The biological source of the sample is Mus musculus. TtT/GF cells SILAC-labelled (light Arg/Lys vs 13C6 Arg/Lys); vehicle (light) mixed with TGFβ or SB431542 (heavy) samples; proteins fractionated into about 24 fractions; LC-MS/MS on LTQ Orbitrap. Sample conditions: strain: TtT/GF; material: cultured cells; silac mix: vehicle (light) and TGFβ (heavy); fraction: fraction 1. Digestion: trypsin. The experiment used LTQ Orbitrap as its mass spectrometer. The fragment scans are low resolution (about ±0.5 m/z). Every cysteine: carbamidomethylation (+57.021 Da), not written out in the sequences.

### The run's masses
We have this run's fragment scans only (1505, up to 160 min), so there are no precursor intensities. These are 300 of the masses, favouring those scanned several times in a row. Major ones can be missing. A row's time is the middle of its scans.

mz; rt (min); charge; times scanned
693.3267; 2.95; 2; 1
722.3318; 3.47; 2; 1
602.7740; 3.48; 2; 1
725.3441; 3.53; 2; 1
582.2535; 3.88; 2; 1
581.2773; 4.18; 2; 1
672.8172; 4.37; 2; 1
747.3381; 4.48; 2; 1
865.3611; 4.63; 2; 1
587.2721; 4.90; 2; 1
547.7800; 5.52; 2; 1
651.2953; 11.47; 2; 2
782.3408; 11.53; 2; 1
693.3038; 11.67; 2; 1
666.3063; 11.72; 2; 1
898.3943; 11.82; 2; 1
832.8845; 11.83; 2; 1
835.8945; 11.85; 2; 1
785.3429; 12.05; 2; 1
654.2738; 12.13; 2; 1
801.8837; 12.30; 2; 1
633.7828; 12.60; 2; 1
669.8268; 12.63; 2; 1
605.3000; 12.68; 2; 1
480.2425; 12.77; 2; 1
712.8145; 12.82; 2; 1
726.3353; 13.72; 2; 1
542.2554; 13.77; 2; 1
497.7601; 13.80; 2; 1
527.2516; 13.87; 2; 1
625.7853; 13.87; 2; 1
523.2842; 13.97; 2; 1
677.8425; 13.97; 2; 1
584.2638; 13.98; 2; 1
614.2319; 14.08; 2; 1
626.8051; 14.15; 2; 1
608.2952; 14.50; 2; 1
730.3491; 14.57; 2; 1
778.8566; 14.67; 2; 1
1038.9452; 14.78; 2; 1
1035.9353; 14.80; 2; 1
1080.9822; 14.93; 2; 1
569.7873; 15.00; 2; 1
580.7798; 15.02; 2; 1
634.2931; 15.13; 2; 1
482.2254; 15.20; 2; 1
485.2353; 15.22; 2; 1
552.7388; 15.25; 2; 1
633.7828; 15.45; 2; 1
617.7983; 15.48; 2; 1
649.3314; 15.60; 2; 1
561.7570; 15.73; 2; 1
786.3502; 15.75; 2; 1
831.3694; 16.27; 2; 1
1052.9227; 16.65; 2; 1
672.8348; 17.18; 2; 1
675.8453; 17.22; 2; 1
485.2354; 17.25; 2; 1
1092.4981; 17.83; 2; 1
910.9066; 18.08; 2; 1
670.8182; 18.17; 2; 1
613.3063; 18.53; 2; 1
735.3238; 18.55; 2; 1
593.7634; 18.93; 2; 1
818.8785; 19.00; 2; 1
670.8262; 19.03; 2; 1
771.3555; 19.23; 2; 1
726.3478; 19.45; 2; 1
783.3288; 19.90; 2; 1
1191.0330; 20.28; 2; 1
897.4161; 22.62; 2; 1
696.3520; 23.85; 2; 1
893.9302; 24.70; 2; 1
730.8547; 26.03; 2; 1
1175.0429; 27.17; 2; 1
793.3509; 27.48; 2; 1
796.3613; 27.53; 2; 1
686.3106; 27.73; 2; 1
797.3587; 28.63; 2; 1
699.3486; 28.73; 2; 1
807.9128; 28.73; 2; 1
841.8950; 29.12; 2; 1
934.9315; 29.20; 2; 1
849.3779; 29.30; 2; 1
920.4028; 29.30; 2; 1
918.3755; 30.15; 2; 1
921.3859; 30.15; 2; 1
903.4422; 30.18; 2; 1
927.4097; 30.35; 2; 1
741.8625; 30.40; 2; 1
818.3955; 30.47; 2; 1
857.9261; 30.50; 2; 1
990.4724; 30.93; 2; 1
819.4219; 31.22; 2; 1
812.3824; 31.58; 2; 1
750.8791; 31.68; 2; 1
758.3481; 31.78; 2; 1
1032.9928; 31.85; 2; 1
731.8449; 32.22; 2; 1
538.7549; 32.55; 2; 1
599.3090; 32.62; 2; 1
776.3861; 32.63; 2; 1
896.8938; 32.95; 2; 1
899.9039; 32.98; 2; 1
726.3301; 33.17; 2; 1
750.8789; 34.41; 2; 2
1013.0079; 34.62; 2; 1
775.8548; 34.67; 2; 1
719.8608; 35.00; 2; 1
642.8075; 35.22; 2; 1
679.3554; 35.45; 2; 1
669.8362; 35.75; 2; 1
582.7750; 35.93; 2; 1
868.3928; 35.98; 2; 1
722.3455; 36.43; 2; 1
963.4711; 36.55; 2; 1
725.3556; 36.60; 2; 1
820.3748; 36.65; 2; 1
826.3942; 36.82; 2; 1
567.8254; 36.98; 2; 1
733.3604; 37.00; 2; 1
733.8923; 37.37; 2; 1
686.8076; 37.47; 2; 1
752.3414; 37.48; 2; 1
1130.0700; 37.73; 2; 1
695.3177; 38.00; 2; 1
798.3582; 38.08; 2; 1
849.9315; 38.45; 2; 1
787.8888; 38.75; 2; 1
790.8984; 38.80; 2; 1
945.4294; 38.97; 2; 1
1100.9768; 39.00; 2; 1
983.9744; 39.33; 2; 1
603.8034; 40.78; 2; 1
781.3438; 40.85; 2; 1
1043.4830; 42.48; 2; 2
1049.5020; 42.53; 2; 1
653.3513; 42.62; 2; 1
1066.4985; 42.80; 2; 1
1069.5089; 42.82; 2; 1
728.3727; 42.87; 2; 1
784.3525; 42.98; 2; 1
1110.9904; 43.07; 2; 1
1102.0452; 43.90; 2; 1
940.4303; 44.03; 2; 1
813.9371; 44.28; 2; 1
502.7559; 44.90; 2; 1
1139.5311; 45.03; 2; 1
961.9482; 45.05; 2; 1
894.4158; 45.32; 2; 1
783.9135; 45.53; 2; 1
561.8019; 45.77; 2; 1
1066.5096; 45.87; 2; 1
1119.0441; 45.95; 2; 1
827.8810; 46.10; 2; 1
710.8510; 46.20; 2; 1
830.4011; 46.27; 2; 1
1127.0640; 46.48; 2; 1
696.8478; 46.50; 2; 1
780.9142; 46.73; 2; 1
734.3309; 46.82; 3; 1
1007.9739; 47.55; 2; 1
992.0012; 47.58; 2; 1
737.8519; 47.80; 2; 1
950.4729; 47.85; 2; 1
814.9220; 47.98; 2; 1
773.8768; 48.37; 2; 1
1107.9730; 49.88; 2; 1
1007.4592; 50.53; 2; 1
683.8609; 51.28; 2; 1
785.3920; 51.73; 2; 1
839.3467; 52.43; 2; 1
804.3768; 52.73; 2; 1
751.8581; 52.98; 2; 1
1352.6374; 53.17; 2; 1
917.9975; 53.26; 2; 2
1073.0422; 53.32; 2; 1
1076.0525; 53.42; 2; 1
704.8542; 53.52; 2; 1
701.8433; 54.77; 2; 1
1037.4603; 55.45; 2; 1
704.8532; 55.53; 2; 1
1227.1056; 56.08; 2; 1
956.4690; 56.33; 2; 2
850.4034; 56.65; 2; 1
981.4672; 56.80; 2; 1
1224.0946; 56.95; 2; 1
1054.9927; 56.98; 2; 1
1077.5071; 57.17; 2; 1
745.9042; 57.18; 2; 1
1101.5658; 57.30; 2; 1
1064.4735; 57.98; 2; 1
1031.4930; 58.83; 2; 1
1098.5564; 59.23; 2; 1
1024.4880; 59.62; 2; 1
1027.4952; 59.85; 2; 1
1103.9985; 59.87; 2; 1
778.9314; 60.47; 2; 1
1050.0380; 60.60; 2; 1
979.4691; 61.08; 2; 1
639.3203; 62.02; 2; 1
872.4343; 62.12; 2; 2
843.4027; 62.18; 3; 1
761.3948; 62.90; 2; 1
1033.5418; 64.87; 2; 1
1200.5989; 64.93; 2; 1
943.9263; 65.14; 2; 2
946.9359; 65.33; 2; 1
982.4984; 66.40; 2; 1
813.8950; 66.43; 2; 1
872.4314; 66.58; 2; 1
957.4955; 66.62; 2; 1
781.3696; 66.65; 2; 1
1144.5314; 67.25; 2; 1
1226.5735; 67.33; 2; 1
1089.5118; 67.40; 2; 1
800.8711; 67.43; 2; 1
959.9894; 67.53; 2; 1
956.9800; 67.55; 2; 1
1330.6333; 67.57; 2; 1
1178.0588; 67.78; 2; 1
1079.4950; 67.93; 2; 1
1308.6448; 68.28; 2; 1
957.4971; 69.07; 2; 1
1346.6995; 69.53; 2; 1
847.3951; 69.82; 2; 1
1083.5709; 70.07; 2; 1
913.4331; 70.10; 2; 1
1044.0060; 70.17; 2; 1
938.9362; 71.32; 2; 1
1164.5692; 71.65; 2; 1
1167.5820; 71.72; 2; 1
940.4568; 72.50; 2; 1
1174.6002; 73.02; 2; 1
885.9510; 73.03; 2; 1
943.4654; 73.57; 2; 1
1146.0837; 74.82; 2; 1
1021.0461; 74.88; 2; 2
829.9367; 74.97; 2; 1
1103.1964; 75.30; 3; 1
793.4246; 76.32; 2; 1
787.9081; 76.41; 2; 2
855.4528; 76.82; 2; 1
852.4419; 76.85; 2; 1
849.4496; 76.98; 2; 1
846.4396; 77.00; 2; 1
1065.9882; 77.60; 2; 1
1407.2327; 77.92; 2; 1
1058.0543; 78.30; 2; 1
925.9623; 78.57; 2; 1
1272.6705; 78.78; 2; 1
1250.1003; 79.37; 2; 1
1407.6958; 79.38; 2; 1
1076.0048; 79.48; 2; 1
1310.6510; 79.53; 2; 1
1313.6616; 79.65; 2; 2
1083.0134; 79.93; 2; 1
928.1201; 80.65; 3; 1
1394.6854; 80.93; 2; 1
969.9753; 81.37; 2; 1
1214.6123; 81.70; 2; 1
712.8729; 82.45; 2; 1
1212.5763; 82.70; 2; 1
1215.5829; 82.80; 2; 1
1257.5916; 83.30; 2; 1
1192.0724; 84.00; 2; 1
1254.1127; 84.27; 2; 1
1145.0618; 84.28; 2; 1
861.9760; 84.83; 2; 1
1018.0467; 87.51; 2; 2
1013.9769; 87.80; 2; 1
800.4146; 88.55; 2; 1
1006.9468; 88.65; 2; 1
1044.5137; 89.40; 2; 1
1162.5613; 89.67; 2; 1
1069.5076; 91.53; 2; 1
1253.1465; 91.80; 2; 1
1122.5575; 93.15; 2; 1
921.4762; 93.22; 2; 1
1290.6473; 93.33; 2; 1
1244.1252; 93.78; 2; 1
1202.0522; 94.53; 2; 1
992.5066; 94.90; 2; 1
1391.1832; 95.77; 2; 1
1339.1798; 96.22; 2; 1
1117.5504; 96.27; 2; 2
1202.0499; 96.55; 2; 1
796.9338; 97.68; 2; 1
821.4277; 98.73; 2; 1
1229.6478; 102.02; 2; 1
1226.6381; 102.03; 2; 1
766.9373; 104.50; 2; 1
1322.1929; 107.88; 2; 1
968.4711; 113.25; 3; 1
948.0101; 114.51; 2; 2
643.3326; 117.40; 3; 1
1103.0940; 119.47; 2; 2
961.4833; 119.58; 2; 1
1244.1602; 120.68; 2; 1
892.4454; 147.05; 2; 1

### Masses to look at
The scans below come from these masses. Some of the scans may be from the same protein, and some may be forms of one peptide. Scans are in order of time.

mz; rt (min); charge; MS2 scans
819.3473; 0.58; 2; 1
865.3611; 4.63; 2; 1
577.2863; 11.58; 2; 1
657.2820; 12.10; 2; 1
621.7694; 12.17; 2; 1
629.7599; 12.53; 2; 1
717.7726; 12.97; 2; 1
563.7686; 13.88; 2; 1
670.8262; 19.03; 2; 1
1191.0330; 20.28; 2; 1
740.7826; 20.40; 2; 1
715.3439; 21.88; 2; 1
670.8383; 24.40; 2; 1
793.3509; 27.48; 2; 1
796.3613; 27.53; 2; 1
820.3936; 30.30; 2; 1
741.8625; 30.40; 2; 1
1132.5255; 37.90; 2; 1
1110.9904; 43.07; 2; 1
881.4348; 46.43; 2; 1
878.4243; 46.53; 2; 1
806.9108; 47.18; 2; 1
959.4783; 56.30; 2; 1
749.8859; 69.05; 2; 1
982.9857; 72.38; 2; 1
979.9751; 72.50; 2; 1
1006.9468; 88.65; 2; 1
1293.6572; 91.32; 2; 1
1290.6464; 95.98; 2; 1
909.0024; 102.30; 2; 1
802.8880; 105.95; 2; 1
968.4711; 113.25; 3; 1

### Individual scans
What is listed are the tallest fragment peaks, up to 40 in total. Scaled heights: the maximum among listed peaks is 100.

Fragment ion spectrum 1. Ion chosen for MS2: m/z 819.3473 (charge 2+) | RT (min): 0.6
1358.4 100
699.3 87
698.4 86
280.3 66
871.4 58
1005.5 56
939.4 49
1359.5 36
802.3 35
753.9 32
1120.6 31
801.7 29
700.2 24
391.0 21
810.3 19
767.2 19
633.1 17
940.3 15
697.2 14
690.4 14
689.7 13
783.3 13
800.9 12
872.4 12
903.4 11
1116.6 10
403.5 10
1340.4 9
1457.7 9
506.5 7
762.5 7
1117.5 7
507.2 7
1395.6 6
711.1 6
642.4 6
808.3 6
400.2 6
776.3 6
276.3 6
Plausible peptides:
- IECDDK(+6.02)GDGSCDVR(+6.02)	firm
Source protein: Filamin-A (Flna, Q8BTM8) (or a close relative)
Labelled peaks:
- 280.3: y_2+
- 642.4: y_5+
- 699.3: y_6+
- 871.4: y_8+
- 1005.5: y_9+
- 1120.6: y_10+
- 1395.6: y_12+
- 698.4: y_12++
- 633.1: b_5+
- 767.2: b_6+
- 939.4: b_8+
- 1358.4: b_12+
- 1457.7: b_13+
- 753.9: y_13-H2O++
- 1340.4: b_12-H2O+
- 810.3: precursor-H2O++
- 700.2: y_6+ iso1
- 872.4: y_8+ iso1
- 940.3: b_8+ iso1
- 1359.5: b_12+ iso1

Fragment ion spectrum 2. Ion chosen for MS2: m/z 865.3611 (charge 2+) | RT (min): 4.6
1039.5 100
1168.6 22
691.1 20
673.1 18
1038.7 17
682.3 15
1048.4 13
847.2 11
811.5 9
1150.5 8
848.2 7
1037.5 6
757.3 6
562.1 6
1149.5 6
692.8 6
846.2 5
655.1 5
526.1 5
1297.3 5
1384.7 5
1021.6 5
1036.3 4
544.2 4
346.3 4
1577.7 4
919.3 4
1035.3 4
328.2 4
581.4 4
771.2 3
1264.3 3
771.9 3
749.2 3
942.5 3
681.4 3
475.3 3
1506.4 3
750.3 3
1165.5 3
Plausible peptides:
- SEESEEPMETDQNAK(+6.02)	firm
Source protein: Heat shock 70 kDa protein 4 (Hspa4, Q61316)
Labelled peaks:
- 581.4: y_5+
- 682.3: y_6+
- 811.5: y_7+
- 942.5: y_8+
- 1039.5: y_9+
- 1168.6: y_10+
- 1384.7: y_12+
- 692.8: y_12++
- 346.3: b_3+
- 562.1: b_5+
- 691.1: b_6+
- 919.3: b_8+
- 1048.4: b_9+
- 1149.5: b_10+
- 1577.7: b_14+
- 1021.6: y_9-H2O+
- 1150.5: y_10-H2O+
- 328.2: b_3-H2O+
- 544.2: b_5-H2O+
- 673.1: b_6-H2O+

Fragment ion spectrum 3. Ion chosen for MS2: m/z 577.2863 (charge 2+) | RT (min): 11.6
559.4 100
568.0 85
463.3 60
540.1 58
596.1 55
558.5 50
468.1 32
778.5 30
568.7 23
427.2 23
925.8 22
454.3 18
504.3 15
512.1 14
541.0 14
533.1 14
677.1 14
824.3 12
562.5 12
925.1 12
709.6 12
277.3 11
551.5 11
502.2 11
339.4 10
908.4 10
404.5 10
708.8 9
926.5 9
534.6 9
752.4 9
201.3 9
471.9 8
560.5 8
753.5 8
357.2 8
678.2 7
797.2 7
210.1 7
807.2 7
Plausible peptides:
- EVTDLQEEGK(+6.02)	firm
Source protein: Beta-parvin (Parvb, Q9ES46)
Labelled peaks:
- 210.1: y_2+
- 339.4: y_3+
- 468.1: y_4+
- 596.1: y_5+
- 709.6: y_6+
- 824.3: y_7+
- 463.3: y_8++
- 558.5: b_5+
- 807.2: y_7-NH3+
- 908.4: y_8-NH3+
- 427.2: b_4-H2O+
- 797.2: b_7-H2O+
- 926.5: b_8-H2O+
- 201.3: a_2+
- 568.0: precursor-H2O++

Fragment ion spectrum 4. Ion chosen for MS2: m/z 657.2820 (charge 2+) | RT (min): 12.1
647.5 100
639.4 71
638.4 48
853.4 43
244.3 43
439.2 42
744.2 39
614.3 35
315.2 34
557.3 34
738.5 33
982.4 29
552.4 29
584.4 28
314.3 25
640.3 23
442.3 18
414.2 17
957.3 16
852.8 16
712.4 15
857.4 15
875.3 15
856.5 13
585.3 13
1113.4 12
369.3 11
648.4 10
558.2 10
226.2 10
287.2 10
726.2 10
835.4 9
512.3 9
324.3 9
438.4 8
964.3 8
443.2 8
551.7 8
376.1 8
Plausible peptides:
- EAMEDGEIDGNK(+6.02)	firm
Source protein: Nucleolin (Ncl, P09405)
Labelled peaks:
- 324.3: y_3+
- 439.2: y_4+
- 552.4: y_5+
- 738.5: y_7+
- 853.4: y_8+
- 982.4: y_9+
- 1113.4: y_10+
- 557.3: y_10++
- 875.3: b_8+
- 835.4: y_8-H2O+
- 314.3: b_3-H2O+
- 744.2: b_7-H2O+
- 857.4: b_8-H2O+

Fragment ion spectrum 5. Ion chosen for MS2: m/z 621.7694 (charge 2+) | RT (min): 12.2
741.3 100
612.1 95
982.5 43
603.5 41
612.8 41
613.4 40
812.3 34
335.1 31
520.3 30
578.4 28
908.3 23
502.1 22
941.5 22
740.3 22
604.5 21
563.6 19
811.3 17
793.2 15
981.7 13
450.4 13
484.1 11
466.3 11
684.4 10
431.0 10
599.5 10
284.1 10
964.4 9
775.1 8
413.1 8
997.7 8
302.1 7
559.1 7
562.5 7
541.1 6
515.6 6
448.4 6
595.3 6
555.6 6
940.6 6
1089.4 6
Plausible peptides:
- DGEEAGAYDGPR(+6.02)	firm
Source protein: Protein disulfide-isomerase A3 (Pdia3, P27773)
Labelled peaks:
- 335.1: y_3+
- 450.4: y_4+
- 684.4: y_6+
- 741.3: y_7+
- 812.3: y_8+
- 941.5: y_9+
- 302.1: b_3+
- 431.0: b_4+
- 502.1: b_5+
- 559.1: b_6+
- 793.2: b_8+
- 908.3: b_9+
- 595.3: y_5-H2O+
- 284.1: b_3-H2O+
- 413.1: b_4-H2O+
- 484.1: b_5-H2O+
- 541.1: b_6-H2O+
- 775.1: b_8-H2O+
- 612.8: precursor-H2O++

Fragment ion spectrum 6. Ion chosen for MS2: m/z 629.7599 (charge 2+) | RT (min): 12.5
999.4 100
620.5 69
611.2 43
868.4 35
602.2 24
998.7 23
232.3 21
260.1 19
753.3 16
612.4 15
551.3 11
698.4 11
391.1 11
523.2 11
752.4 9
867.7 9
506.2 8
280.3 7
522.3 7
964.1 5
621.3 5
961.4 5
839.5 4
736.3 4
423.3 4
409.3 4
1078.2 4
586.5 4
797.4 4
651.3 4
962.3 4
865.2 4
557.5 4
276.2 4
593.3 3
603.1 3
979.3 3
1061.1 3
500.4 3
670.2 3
Plausible peptides:
- CVMDDDNEVR(+6.02)	firm
Source protein: Coatomer subunit gamma-1 (Copg1, Q9QZE5)
Labelled peaks:
- 280.3: y_2+
- 409.3: y_3+
- 523.2: y_4+
- 753.3: y_6+
- 868.4: y_7+
- 999.4: y_8+
- 500.4: y_8++
- 260.1: b_2+
- 391.1: b_3+
- 506.2: b_4+
- 979.3: b_8+
- 961.4: b_8-H2O+
- 593.3: a_5+
- 620.5: precursor-H2O++

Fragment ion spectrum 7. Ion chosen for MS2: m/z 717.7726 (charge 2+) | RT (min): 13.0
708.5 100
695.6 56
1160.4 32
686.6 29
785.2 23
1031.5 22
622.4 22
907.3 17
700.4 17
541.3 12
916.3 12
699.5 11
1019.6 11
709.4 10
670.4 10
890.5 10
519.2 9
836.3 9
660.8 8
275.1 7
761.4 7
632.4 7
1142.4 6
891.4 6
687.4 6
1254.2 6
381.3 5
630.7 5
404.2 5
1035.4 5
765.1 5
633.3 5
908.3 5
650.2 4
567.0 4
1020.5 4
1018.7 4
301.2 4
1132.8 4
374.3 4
Plausible peptides:
- NCEDMDECSIR(+6.02)	firm
Source protein: Fibrillin-1 (Fbn1, Q61554)
Labelled peaks:
- 381.3: y_3+
- 541.3: y_4+
- 670.4: y_5+
- 785.2: y_6+
- 916.3: y_7+
- 1031.5: y_8+
- 1160.4: y_9+
- 660.8: y_10++
- 275.1: b_2+
- 404.2: b_3+
- 519.2: b_4+
- 650.2: b_5+
- 765.1: b_6+
- 1142.4: y_9-H2O+
- 708.5: precursor-H2O++

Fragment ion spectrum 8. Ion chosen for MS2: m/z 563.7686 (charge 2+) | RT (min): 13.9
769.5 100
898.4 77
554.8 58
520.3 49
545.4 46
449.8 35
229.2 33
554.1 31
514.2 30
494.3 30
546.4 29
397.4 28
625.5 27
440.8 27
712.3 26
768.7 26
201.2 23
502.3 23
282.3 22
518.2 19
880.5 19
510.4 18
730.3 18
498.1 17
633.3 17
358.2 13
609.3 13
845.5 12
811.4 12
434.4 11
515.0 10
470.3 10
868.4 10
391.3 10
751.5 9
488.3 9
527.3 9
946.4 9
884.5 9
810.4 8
Plausible peptides:
- DLEGSDIDTR(+6.02)	firm
Source protein: Exportin-2 (Cse1l, Q9ERK4)
Labelled peaks:
- 282.3: y_2+
- 397.4: y_3+
- 510.4: y_4+
- 625.5: y_5+
- 769.5: y_7+
- 898.4: y_8+
- 449.8: y_8++
- 229.2: b_2+
- 358.2: b_3+
- 502.3: b_5+
- 730.3: b_7+
- 845.5: b_8+
- 946.4: b_9+
- 751.5: y_7-H2O+
- 880.5: y_8-H2O+
- 201.2: a_2+
- 712.3: y_6+ or b_7-H2O+
- 554.8: precursor-H2O++

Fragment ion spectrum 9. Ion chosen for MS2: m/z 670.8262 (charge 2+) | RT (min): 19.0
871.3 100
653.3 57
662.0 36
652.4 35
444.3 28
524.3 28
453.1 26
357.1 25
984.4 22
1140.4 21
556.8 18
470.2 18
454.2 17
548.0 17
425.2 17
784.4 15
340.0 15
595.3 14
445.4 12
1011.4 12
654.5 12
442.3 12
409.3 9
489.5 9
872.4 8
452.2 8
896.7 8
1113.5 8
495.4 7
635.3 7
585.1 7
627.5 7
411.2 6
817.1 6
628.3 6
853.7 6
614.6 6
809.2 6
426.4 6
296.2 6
Plausible peptides:
- IDQISMEEVDR(+6.02)	firm
Source protein: Developmentally-regulated GTP-binding protein 2 (Drg2, Q9QXB9)
Labelled peaks:
- 296.2: y_2+
- 524.3: y_4+
- 653.3: y_5+
- 784.4: y_6+
- 871.3: y_7+
- 984.4: y_8+
- 556.8: y_9++
- 357.1: b_3+
- 470.2: b_4+
- 635.3: y_5-H2O+
- 452.2: b_4-H2O+
- 453.1: b_4-NH3+
- 442.3: a_4+
- 662.0: precursor-H2O++
- 872.4: y_7+ iso1

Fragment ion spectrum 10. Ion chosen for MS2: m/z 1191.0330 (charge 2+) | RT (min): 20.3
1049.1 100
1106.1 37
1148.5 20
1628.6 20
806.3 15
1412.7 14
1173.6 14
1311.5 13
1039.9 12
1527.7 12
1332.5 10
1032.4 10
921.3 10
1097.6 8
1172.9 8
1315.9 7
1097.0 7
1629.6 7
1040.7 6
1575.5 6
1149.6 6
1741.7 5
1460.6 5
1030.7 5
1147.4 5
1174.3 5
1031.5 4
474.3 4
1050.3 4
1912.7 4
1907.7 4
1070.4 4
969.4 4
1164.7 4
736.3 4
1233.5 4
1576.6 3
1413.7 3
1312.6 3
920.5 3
Plausible peptides:
- VANPSGNLTDTYVQDCGDGTYK(+6.02)	firm
Source protein: Filamin-A (Flna, Q8BTM8)
Labelled peaks:
- 474.3: y_4+
- 806.3: y_7+
- 921.3: y_8+
- 1148.5: y_10+
- 1311.5: y_11+
- 1412.7: y_12+
- 1527.7: y_13+
- 1628.6: y_14+
- 1741.7: y_15+
- 1912.7: y_17+
- 1049.1: y_19++
- 1106.1: y_20++
- 969.4: b_10+
- 1070.4: b_11+
- 1233.5: b_12+
- 1332.5: b_13+
- 1460.6: b_14+
- 1575.5: b_15+
- 1907.7: b_18+
- 1031.5: y_9-H2O+
- 1032.4: y_9-NH3+
- 1039.9: y_19-H2O++
- 1097.0: y_20-H2O++
- 736.3: b_8-NH3+
- 1149.6: y_10+ iso1
- 1312.6: y_11+ iso1
- 1413.7: y_12+ iso1
- 1576.6: b_15+ iso1
- 1629.6: y_14+ iso1

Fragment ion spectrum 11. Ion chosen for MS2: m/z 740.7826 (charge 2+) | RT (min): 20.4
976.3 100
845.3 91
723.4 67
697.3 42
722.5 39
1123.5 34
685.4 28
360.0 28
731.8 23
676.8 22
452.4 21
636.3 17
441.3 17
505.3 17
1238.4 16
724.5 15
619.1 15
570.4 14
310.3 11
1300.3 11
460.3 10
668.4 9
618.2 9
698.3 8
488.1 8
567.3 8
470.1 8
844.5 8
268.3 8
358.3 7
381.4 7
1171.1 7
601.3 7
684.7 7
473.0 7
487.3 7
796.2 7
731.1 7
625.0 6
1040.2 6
Plausible peptides:
- GANDFMCDEMER(+6.02)	firm
Source protein: T-complex protein 1 subunit alpha (Tcp1, P11983)
Labelled peaks:
- 310.3: y_2+
- 441.3: y_3+
- 570.4: y_4+
- 685.4: y_5+
- 845.3: y_6+
- 976.3: y_7+
- 1123.5: y_8+
- 1238.4: y_9+
- 676.8: y_10++
- 358.3: b_4+
- 505.3: b_5+
- 636.3: b_6+
- 668.4: y_5-NH3+
- 487.3: b_5-H2O+
- 488.1: b_5-NH3+
- 618.2: b_6-H2O+
- 731.8: precursor-H2O++

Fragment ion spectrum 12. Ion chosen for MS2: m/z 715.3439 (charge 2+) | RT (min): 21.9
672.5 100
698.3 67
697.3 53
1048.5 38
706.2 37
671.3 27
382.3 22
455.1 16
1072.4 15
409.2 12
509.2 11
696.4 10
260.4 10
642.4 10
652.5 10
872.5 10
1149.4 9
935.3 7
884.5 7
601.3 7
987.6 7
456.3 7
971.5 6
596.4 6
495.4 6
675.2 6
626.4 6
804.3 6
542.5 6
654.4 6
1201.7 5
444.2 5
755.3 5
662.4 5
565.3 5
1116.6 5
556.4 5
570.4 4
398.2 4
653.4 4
Plausible peptides:
- DIETSEEMLTQK(+6.02)	firm
Source protein: Inhibitor of nuclear factor kappa-B kinase-interacting protein (Ikbip, Q9DBZ1)
Labelled peaks:
- 382.3: y_3+
- 495.4: y_4+
- 626.4: y_5+
- 755.3: y_6+
- 884.5: y_7+
- 971.5: y_8+
- 1072.4: y_9+
- 1201.7: y_10+
- 601.3: y_10++
- 675.2: b_6+
- 804.3: b_7+
- 935.3: b_8+
- 1048.5: b_9+
- 1149.4: b_10+
- 706.2: precursor-H2O++

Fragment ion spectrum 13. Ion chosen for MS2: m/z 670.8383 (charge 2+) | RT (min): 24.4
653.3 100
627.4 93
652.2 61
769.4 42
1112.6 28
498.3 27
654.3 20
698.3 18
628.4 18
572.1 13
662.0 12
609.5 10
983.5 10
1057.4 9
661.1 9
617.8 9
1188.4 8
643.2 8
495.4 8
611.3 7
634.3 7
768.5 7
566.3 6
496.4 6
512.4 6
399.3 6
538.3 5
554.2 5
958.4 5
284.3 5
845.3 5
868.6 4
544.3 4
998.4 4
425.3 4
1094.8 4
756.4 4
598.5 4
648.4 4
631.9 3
Plausible peptides:
- VEEDVASDLVMK(+6.02)	firm
Source protein: UDP-glucose:glycoprotein glucosyltransferase 1 (Uggt1, Q6P5E4)
Labelled peaks:
- 284.3: y_2+
- 611.3: y_5+
- 698.3: y_6+
- 769.4: y_7+
- 868.6: y_8+
- 983.5: y_9+
- 1112.6: y_10+
- 572.1: b_5+
- 643.2: b_6+
- 845.3: b_8+
- 958.4: b_9+
- 1057.4: b_10+
- 1188.4: b_11+
- 554.2: b_5-H2O+
- 544.3: a_5+
- 662.0: precursor-H2O++

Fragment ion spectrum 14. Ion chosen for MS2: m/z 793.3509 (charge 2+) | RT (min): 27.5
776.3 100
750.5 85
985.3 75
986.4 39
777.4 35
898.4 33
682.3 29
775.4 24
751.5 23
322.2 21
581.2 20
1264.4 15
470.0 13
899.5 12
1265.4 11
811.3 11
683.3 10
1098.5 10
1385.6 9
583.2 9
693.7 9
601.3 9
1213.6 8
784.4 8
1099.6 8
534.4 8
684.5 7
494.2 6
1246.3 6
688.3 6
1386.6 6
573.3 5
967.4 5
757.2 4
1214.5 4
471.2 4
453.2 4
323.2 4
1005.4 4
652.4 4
Plausible peptides:
- SLGDDISSETSGDFR	firm
Source protein: Annexin A3 (Anxa3, O35639)
Labelled peaks:
- 322.2: y_2+
- 494.2: y_4+
- 581.2: y_5+
- 682.3: y_6+
- 811.3: y_7+
- 898.4: y_8+
- 985.3: y_9+
- 1098.5: y_10+
- 1213.6: y_11+
- 1385.6: y_13+
- 693.7: y_13++
- 601.3: b_6+
- 688.3: b_7+
- 775.4: b_8+
- 1005.4: b_10+
- 1264.4: b_13+
- 967.4: y_9-H2O+
- 471.2: b_5-NH3+
- 583.2: b_6-H2O+
- 757.2: b_8-H2O+
- 573.3: a_6+
- 784.4: precursor-H2O++
- 683.3: y_6+ iso1
- 899.5: y_8+ iso1
- 986.4: y_9+ iso1
- 1099.6: y_10+ iso1
- 1214.5: y_11+ iso1
- 1265.4: b_13+ iso1
- 1386.6: y_13+ iso1

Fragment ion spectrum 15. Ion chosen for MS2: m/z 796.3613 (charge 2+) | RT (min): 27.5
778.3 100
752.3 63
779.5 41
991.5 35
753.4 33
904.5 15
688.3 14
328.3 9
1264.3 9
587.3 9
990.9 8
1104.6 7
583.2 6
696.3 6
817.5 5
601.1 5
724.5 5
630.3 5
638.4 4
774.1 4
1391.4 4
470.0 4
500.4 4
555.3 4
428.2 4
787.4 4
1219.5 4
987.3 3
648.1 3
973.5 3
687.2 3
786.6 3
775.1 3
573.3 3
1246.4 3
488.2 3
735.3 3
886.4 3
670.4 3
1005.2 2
Against scan 14, the neutral mass is about 6.02 Da heavier. Recurring here: scan 14's b_13+. Moved by the same mass: that scan's y_2+ to 328.3, y_4+ to 500.4, y_5+ to 587.3, y_7+ to 817.5, y_9+ to 991.5.
Plausible peptides:
- SLGDDISSETSGDFR(+6.02)	firm
Source protein: Annexin A3 (Anxa3, O35639)
Labelled peaks:
- 328.3: y_2+
- 500.4: y_4+
- 587.3: y_5+
- 817.5: y_7+
- 991.5: y_9+
- 1104.6: y_10+
- 1219.5: y_11+
- 696.3: y_13++
- 488.2: b_5+
- 1264.3: b_13+
- 973.5: y_9-H2O+
- 583.2: b_6-H2O+
- 987.3: b_10-H2O+
- 573.3: a_6+
- 688.3: y_6+ or b_7+
- 904.5: y_8+ or b_9+
- 787.4: precursor-H2O++

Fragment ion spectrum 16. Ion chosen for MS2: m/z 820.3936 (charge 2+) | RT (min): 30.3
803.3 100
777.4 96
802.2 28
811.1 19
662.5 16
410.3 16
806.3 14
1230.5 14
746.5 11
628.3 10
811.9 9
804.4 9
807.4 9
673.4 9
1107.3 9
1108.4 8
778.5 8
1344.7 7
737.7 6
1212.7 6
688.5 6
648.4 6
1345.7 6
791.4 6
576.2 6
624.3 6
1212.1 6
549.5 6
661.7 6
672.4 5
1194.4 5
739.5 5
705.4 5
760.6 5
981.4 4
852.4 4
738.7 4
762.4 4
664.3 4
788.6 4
Plausible peptides:
- ELEASEELDTICPK(+6.02)	good
Source protein: Glutaredoxin-3 (Glrx3, Q9CQM9)
Labelled peaks:
- 410.3: y_3+
- 624.3: y_5+
- 739.5: y_6+
- 852.4: y_7+
- 981.4: y_8+
- 788.6: b_7+
- 1230.5: b_11+
- 1212.7: b_11-H2O+
- 811.1: precursor-H2O++

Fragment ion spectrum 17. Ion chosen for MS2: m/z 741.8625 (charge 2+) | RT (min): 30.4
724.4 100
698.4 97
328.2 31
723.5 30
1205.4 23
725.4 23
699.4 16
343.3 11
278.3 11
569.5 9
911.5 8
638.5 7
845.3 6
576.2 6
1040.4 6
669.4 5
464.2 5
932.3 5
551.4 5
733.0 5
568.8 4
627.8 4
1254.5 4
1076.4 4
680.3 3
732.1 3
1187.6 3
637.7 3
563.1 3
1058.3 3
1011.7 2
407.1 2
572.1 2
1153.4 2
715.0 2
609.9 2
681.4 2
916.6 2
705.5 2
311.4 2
Plausible peptides:
- DITLECISSGEPR(+6.02)	firm
Source protein: Basement membrane-specific heparan sulfate proteoglycan core protein (Hspg2, Q05793)
Labelled peaks:
- 278.3: y_2+
- 407.1: y_3+
- 464.2: y_4+
- 551.4: y_5+
- 911.5: y_8+
- 1040.4: y_9+
- 1153.4: y_10+
- 1254.5: y_11+
- 627.8: y_11++
- 572.1: b_5+
- 732.1: b_6+
- 845.3: b_7+
- 932.3: b_8+
- 1076.4: b_10+
- 1205.4: b_11+
- 1058.3: b_10-H2O+
- 1187.6: b_11-H2O+
- 733.0: precursor-H2O++

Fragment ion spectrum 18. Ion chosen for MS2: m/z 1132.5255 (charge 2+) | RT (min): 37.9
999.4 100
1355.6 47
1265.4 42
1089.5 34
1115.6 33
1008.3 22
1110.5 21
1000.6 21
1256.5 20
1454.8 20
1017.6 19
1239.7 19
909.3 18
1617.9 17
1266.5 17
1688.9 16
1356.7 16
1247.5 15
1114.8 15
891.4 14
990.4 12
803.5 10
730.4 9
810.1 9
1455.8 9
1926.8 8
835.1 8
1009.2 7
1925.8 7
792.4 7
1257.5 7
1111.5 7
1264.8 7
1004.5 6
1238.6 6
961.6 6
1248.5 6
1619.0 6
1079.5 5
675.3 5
Plausible peptides:
- DGSCGVAYVVQEPGDYEVSVK(+6.02)	good
Source protein: Filamin-A (Flna, Q8BTM8)
Labelled peaks:
- 730.4: y_6+
- 999.4: y_9+
- 1256.5: y_11+
- 1355.6: y_12+
- 1454.8: y_13+
- 1617.9: y_14+
- 1688.9: y_15+
- 810.1: b_8+
- 909.3: b_9+
- 1008.3: b_10+
- 1265.4: b_12+
- 1925.8: b_18+
- 1110.5: y_10-H2O+
- 1238.6: y_11-H2O+
- 792.4: b_8-H2O+
- 891.4: b_9-H2O+
- 990.4: b_10-H2O+
- 1247.5: b_12-H2O+
- 1000.6: y_9+ iso1
- 1009.2: b_10+ iso1
- 1257.5: y_11+ iso1
- 1266.5: b_12+ iso1
- 1356.7: y_12+ iso1
- 1455.8: y_13+ iso1
- 1619.0: y_14+ iso1
- 1926.8: b_18+ iso1

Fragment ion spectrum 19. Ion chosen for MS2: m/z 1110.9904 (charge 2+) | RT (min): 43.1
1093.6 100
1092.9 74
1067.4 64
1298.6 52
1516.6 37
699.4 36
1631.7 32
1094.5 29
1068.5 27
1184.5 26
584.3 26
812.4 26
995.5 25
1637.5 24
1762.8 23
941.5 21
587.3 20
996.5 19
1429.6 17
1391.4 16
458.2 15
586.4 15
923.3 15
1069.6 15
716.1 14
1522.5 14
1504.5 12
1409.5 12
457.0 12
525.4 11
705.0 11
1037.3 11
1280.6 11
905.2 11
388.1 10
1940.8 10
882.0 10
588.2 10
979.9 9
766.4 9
Plausible peptides:
- LMTIMDSMNDQELDSTDGAK(+6.02)	firm
Source protein: Signal recognition particle subunit SRP54 (Srp54, P14576)
Labelled peaks:
- 584.3: y_6+
- 699.4: y_7+
- 812.4: y_8+
- 941.5: y_9+
- 1069.6: y_10+
- 1184.5: y_11+
- 1298.6: y_12+
- 1429.6: y_13+
- 1516.6: y_14+
- 1631.7: y_15+
- 1762.8: y_16+
- 882.0: y_16++
- 923.3: b_8+
- 1409.5: b_12+
- 1940.8: b_17+
- 979.9: y_18-H2O++
- 1280.6: b_11+ or y_12-H2O+

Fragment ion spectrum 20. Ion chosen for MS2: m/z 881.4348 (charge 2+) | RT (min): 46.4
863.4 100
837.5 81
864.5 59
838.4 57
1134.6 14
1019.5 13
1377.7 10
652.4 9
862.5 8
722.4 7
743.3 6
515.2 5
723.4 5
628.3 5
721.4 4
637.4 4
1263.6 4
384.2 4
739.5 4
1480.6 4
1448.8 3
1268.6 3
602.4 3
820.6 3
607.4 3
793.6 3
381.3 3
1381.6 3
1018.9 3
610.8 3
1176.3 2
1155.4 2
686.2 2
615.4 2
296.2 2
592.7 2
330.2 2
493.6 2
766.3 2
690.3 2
Plausible peptides:
- DPTANEDPEWILVEK(+6.02)	good
Source protein: Reticulocalbin-2 (Rcn2, Q8BP92)
Labelled peaks:
- 381.3: y_3+
- 607.4: y_5+
- 793.6: y_6+
- 1019.5: y_8+
- 1134.6: y_9+
- 1263.6: y_10+
- 1377.7: y_11+
- 1448.8: y_12+
- 628.3: b_6+
- 743.3: b_7+
- 1155.4: b_10+
- 1268.6: b_11+
- 1381.6: b_12+
- 1480.6: b_13+
- 296.2: b_3-H2O+

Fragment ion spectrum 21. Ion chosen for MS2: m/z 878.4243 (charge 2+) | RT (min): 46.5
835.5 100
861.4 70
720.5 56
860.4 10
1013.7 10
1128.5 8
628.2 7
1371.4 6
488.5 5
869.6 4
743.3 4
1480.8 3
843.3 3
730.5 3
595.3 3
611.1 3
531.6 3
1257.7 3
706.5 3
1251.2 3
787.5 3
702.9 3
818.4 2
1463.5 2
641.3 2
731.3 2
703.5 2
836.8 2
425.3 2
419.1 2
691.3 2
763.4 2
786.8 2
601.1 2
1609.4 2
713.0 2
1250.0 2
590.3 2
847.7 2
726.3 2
Relative to scan 20, this peptide measures about 6.02 Da lighter. Shared peaks include scan 20's b_6+, b_7+ and b_13+. Shifted by that mass: that scan's y_6+ to 787.5, y_8+ to 1013.7, y_9+ to 1128.5, y_10+ to 1257.7.
Plausible peptides:
- DPTANEDPEWILVEK	firm
Source protein: Reticulocalbin-2 (Rcn2, Q8BP92)
Labelled peaks:
- 488.5: y_4+
- 787.5: y_6+
- 1013.7: y_8+
- 1128.5: y_9+
- 1257.7: y_10+
- 628.2: b_6+
- 743.3: b_7+
- 1480.8: b_13+
- 611.1: b_6-NH3+
- 726.3: b_7-NH3+
- 869.6: precursor-H2O++

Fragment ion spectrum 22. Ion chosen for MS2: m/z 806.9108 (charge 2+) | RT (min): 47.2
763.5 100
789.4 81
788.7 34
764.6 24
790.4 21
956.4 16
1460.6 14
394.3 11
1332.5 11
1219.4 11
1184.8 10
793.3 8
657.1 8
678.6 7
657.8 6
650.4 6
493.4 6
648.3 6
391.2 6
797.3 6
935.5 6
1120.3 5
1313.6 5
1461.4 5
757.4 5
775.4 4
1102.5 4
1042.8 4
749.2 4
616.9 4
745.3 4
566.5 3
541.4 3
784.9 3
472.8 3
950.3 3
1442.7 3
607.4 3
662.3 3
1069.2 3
Plausible peptides:
- DLAEDLYDGQVLQK(+6.02)	firm
Source protein: Alpha-parvin (Parva, Q9EPC1)
Labelled peaks:
- 394.3: y_3+
- 493.4: y_4+
- 678.6: y_6+
- 793.3: y_7+
- 956.4: y_8+
- 1184.8: y_10+
- 1313.6: y_11+
- 935.5: b_8+
- 1120.3: b_10+
- 1219.4: b_11+
- 1332.5: b_12+
- 1460.6: b_13+
- 775.4: y_7-H2O+
- 1102.5: b_10-H2O+
- 1442.7: b_13-H2O+

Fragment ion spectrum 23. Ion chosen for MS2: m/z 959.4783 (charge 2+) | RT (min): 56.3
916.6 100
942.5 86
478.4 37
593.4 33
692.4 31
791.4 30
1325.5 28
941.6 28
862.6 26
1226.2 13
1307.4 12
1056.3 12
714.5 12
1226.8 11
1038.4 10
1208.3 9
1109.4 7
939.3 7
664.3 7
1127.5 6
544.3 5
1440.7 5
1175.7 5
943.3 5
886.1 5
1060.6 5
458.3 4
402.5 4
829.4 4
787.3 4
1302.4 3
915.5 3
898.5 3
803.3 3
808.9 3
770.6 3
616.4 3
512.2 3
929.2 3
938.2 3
Plausible peptides:
- EGETYYDVVAVVDPVTR(+6.02)	good
Source protein: UDP-glucose:glycoprotein glucosyltransferase 1 (Uggt1, Q6P5E4)
Labelled peaks:
- 478.4: y_4+
- 593.4: y_5+
- 692.4: y_6+
- 791.4: y_7+
- 862.6: y_8+
- 1060.6: y_10+
- 1175.7: y_11+
- 1056.3: b_9+
- 1127.5: b_10+
- 1226.8: b_11+
- 1325.5: b_12+
- 1440.7: b_13+
- 886.1: y_16-H2O++
- 939.3: b_8-H2O+
- 1038.4: b_9-H2O+
- 1109.4: b_10-H2O+
- 1208.3: b_11-H2O+

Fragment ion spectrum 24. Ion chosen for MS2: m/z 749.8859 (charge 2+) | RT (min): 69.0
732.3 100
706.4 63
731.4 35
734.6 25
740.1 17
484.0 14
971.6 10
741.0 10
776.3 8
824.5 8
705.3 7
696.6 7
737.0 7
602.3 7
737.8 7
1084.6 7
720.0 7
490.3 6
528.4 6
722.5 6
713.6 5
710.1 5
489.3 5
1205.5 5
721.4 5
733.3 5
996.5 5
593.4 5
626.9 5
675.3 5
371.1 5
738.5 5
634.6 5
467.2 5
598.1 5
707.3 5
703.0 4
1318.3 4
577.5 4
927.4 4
Plausible peptides:
- DDLALFCLQELR(+6.02)	fair
Source protein: ER membrane protein complex subunit 2 (Emc2, Q9CRD2), if the peptide is right
Labelled peaks:
- 824.5: y_6+
- 971.6: y_7+
- 1084.6: y_8+
- 528.4: b_5+
- 675.3: b_6+
- 1205.5: b_10+

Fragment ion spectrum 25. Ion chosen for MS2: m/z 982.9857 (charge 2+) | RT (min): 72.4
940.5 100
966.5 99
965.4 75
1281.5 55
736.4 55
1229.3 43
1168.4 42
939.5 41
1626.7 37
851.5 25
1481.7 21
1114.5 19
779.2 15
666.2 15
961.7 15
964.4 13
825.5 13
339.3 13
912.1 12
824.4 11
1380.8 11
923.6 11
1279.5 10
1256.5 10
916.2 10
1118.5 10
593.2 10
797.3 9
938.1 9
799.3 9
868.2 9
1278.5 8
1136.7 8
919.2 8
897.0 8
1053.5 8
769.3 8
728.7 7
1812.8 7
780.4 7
Plausible peptides:
- AGEIITVLDDSDPNWWK(+6.02)	firm
Source protein: Signal transducing adapter molecule 1 (Stam, P70297)
Labelled peaks:
- 339.3: y_2+
- 736.4: y_5+
- 851.5: y_6+
- 1053.5: y_8+
- 1168.4: y_9+
- 1281.5: y_10+
- 1380.8: y_11+
- 1481.7: y_12+
- 919.2: y_15++
- 797.3: b_8+
- 1114.5: b_11+
- 1229.3: b_12+
- 1626.7: b_15+
- 1812.8: b_16+
- 666.2: b_7-H2O+
- 779.2: b_8-H2O+
- 769.3: a_8+

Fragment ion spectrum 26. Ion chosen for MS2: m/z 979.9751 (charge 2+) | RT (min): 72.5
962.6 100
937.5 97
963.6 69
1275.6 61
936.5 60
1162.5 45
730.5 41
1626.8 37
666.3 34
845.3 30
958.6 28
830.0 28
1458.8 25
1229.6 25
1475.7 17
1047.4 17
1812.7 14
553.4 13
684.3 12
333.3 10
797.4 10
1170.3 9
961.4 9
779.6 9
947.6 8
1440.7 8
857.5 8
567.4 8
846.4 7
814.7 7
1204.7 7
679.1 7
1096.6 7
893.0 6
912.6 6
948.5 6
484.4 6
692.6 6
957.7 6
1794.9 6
Relative to scan 25, this peptide measures about 6.02 Da lighter. Recurring here: that scan's b_8+, b_12+, b_15+ and b_16+. Shifted by that mass: that scan's y_2+ to 333.3, y_5+ to 730.5, y_6+ to 845.3, y_8+ to 1047.4, y_9+ to 1162.5.
Plausible peptides:
- AGEIITVLDDSDPNWWK	firm
Source protein: Signal transducing adapter molecule 1 (Stam, P70297)
Labelled peaks:
- 333.3: y_2+
- 730.5: y_5+
- 845.3: y_6+
- 1047.4: y_8+
- 1162.5: y_9+
- 1275.6: y_10+
- 1475.7: y_12+
- 484.4: b_5+
- 684.3: b_7+
- 797.4: b_8+
- 912.6: b_9+
- 1229.6: b_12+
- 1440.7: b_14+
- 1626.8: b_15+
- 1812.7: b_16+
- 679.1: y_11-H2O++
- 1458.8: y_12-NH3+
- 567.4: b_6-H2O+
- 666.3: b_7-H2O+
- 779.6: b_8-H2O+
- 1096.6: b_11-H2O+
- 1794.9: b_16-H2O+
- 846.4: y_6+ iso1

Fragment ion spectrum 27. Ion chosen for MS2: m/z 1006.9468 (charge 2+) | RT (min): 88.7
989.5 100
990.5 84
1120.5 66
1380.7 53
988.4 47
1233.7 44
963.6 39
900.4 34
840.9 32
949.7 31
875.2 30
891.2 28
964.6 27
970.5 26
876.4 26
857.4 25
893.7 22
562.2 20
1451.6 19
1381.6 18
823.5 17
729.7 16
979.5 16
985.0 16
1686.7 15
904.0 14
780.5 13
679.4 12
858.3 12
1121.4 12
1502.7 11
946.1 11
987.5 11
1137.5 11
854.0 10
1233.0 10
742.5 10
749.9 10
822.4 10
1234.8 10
Plausible peptides:
- GPEYDAFLDEFMEAASSK(+6.02)	good
Source protein: NADP-dependent malic enzyme (Me1, P06801)
Labelled peaks:
- 1120.5: y_10+
- 1233.7: y_11+
- 1380.7: y_12+
- 1451.6: y_13+
- 562.2: b_5+
- 780.5: b_7+
- 893.7: b_8+
- 1137.5: b_10+
- 1686.7: b_15+
- 987.5: y_9-H2O+
- 875.2: b_8-H2O+
- 1121.4: y_10+ iso1
- 1234.8: y_11+ iso1
- 1381.6: y_12+ iso1

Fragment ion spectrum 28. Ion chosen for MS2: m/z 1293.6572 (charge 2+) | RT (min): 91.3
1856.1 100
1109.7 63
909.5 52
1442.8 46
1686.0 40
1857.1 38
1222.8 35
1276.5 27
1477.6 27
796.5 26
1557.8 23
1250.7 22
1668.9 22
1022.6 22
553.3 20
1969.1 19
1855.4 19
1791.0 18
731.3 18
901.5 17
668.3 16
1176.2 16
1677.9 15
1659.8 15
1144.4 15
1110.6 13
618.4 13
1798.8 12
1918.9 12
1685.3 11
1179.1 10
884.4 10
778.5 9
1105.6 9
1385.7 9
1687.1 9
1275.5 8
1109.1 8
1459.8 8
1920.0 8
Plausible peptides:
- NDFQLIGIQDGYLSLLQDSGEVR(+6.02)	firm
Source protein: Eukaryotic translation initiation factor 5A-1 (Eif5a, P63242)
Labelled peaks:
- 553.3: y_5+
- 668.3: y_6+
- 796.5: y_7+
- 909.5: y_8+
- 1022.6: y_9+
- 1109.7: y_10+
- 1222.8: y_11+
- 1385.7: y_12+
- 1442.8: y_13+
- 1557.8: y_14+
- 1686.0: y_15+
- 1798.8: y_16+
- 1856.1: y_17+
- 1969.1: y_18+
- 1105.6: y_20++
- 1179.1: y_21++
- 618.4: b_5+
- 731.3: b_6+
- 901.5: b_8+
- 1677.9: b_15+
- 1791.0: b_16+
- 1918.9: b_17+
- 1668.9: y_15-NH3+
- 884.4: b_8-NH3+
- 1459.8: b_13-H2O+
- 1659.8: b_15-H2O+
- 1110.6: y_10+ iso1
- 1687.1: y_15+ iso1
- 1857.1: y_17+ iso1
- 1920.0: b_17+ iso1

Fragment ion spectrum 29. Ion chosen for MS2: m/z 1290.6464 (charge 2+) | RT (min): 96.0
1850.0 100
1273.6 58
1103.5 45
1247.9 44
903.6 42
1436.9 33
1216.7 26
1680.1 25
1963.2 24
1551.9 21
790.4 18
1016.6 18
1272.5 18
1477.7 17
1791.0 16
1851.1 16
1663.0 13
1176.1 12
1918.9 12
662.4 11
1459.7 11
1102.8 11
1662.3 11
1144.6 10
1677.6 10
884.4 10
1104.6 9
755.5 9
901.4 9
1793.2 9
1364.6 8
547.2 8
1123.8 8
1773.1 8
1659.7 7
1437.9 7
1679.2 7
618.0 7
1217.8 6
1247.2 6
Relative to scan 28, the neutral mass is about 6.02 Da lighter. Recurring here: that scan's b_8+, b_16+ and b_17+. Moved by the same mass: that scan's y_5+ to 547.2, y_6+ to 662.4, y_7+ to 790.4, y_8+ to 903.6, y_9+ to 1016.6.
Plausible peptides:
- NDFQLIGIQDGYLSLLQDSGEVR	firm
Source protein: Eukaryotic translation initiation factor 5A-1 (Eif5a, P63242)
Labelled peaks:
- 547.2: y_5+
- 662.4: y_6+
- 790.4: y_7+
- 903.6: y_8+
- 1016.6: y_9+
- 1103.5: y_10+
- 1216.7: y_11+
- 1436.9: y_13+
- 1551.9: y_14+
- 1680.1: y_15+
- 1793.2: y_16+
- 1850.0: y_17+
- 1963.2: y_18+
- 1102.8: y_20++
- 1176.1: y_21++
- 901.4: b_8+
- 1144.6: b_10+
- 1364.6: b_12+
- 1477.7: b_13+
- 1791.0: b_16+
- 1918.9: b_17+
- 884.4: b_8-NH3+
- 1459.7: b_13-H2O+
- 1659.7: b_15-H2O+
- 1773.1: b_16-H2O+
- 1104.6: y_10+ iso1
- 1217.8: y_11+ iso1
- 1437.9: y_13+ iso1
- 1851.1: y_17+ iso1

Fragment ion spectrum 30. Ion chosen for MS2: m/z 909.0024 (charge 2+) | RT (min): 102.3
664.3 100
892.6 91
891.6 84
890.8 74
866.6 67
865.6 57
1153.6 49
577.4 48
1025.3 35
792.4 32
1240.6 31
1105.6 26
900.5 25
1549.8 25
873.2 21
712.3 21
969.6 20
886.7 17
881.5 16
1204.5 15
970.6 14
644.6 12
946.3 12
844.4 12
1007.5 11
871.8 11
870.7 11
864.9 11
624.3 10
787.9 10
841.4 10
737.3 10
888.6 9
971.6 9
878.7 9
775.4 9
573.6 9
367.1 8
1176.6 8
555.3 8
Plausible peptides:
- DGLLDVVEALQSPLVDK(+6.02)	firm
Source protein: Acyl-coenzyme A thioesterase 2, mitochondrial (Acot2, Q9QYR9)
Labelled peaks:
- 367.1: y_3+
- 577.4: y_5+
- 664.3: y_6+
- 792.4: y_7+
- 1105.6: y_10+
- 712.3: b_7+
- 841.4: b_8+
- 1153.6: b_11+
- 1240.6: b_12+
- 1549.8: b_15+
- 775.4: y_7-NH3+
- 1007.5: b_10-H2O+

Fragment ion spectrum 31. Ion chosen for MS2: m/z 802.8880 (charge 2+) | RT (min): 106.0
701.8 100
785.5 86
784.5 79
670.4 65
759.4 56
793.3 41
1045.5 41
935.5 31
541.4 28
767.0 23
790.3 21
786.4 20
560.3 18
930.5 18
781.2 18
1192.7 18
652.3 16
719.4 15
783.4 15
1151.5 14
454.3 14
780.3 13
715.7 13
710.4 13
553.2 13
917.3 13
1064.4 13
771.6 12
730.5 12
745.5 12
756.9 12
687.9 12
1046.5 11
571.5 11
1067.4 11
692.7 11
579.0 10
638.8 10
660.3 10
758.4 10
Plausible peptides:
- DSPLFDFIESCLR(+6.02)	firm
Source protein: Coatomer subunit gamma-1 (Copg1, Q9QZE5)
Labelled peaks:
- 454.3: y_3+
- 541.4: y_4+
- 670.4: y_5+
- 783.4: y_6+
- 930.5: y_7+
- 1045.5: y_8+
- 1192.7: y_9+
- 701.8: y_11++
- 745.5: y_12++
- 560.3: b_5+
- 935.5: b_8+
- 1064.4: b_9+
- 1151.5: b_10+

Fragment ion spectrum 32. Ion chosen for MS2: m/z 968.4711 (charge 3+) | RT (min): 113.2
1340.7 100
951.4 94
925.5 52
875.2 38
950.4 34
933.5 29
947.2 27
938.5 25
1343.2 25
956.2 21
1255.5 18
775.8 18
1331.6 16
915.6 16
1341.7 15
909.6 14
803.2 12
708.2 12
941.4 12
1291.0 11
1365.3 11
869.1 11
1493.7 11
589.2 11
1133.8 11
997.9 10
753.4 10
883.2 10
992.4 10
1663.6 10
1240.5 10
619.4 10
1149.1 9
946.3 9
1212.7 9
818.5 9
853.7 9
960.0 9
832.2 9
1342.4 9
Plausible peptides:
- FDPTQFQDCIIQGLTETGTDLEAVAK(+6.02)	tentative
Source protein: eIF5-mimic protein 2 (Bzw1, Q9CQC6), if the peptide is right
Labelled peaks:
- 909.6: y_9+
- 1240.5: y_12+
- 589.2: b_5+
- 1493.7: b_12+
- 775.8: b_13++
- 1663.6: b_14+
- 832.2: b_14++
- 947.2: b_16++
- 997.9: b_17++
- 1255.5: b_22++
- 1291.0: b_23++
- 1340.7: b_24++
- 619.4: y_6-NH3+
- 992.4: y_10-H2O+
- 1149.1: y_21-H2O++
- 938.5: b_16-H2O++
- 1331.6: b_24-H2O++
- 951.4: a_8+
- 883.2: y_17++ or b_15++

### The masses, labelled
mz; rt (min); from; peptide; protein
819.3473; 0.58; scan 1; IECDDK(+6.02)GDGSCDVR(+6.02); Flna (or a close relative)
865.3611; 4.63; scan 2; SEESEEPMETDQNAK(+6.02); Hspa4
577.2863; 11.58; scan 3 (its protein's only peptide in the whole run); EVTDLQEEGK(+6.02); Parvb (rests on one peptide)
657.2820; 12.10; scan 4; EAMEDGEIDGNK(+6.02); Ncl
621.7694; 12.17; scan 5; DGEEAGAYDGPR(+6.02); Pdia3
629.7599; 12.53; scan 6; CVMDDDNEVR(+6.02); Copg1
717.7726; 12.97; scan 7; NCEDMDECSIR(+6.02); Fbn1
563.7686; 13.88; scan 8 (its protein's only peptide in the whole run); DLEGSDIDTR(+6.02); Cse1l (rests on one peptide)
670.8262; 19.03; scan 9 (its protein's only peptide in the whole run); IDQISMEEVDR(+6.02); Drg2 (rests on one peptide)
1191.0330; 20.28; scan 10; VANPSGNLTDTYVQDCGDGTYK(+6.02); Flna
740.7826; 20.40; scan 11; GANDFMCDEMER(+6.02); Tcp1
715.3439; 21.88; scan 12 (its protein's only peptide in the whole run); DIETSEEMLTQK(+6.02); Ikbip (rests on one peptide)
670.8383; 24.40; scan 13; VEEDVASDLVMK(+6.02); Uggt1
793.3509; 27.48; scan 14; SLGDDISSETSGDFR; Anxa3
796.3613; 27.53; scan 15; SLGDDISSETSGDFR(+6.02); Anxa3
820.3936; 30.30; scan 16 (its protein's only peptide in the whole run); ELEASEELDTICPK(+6.02); Glrx3 (rests on one peptide)
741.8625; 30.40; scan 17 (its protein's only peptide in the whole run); DITLECISSGEPR(+6.02); Hspg2 (rests on one peptide)
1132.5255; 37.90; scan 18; DGSCGVAYVVQEPGDYEVSVK(+6.02); Flna
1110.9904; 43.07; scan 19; LMTIMDSMNDQELDSTDGAK(+6.02); Srp54
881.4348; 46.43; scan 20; DPTANEDPEWILVEK(+6.02); Rcn2
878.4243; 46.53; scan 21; DPTANEDPEWILVEK; Rcn2
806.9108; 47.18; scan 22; DLAEDLYDGQVLQK(+6.02); Parva
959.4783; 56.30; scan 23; EGETYYDVVAVVDPVTR(+6.02); Uggt1
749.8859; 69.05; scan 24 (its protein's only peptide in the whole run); DDLALFCLQELR(+6.02) (uncertain); Emc2, if the peptide is right (rests on one peptide)
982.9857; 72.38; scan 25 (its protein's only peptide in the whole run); AGEIITVLDDSDPNWWK(+6.02); Stam (rests on one peptide)
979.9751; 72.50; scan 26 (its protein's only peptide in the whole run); AGEIITVLDDSDPNWWK; Stam (rests on one peptide)
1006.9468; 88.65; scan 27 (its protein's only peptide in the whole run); GPEYDAFLDEFMEAASSK(+6.02); Me1 (rests on one peptide)
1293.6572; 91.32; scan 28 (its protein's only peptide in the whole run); NDFQLIGIQDGYLSLLQDSGEVR(+6.02); Eif5a (rests on one peptide)
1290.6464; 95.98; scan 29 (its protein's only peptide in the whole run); NDFQLIGIQDGYLSLLQDSGEVR; Eif5a (rests on one peptide)
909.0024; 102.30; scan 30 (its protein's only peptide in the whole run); DGLLDVVEALQSPLVDK(+6.02); Acot2 (rests on one peptide)
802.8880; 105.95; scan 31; DSPLFDFIESCLR(+6.02); Copg1
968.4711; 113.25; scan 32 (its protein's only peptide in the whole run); FDPTQFQDCIIQGLTETGTDLEAVAK(+6.02) (uncertain); Bzw1, if the peptide is right (rests on one peptide)

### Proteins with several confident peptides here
- Scans 1, 10 and 18: 3 peptides of Filamin-A (Flna, Q8BTM8). These scans cover residues 621-634, 1297-1318 and 2290-2310 of its 2647 residues. 1 of the peptides could also come from a close relative.
- Scans 6 and 31: 2 peptides of Coatomer subunit gamma-1 (Copg1, Q9QZE5). These scans cover residues 248-260 and 516-525 of its 874 residues.
- Scans 13 and 23: 2 peptides of UDP-glucose:glycoprotein glucosyltransferase 1 (Uggt1, Q6P5E4). These scans cover residues 938-949 and 982-998 of its 1551 residues.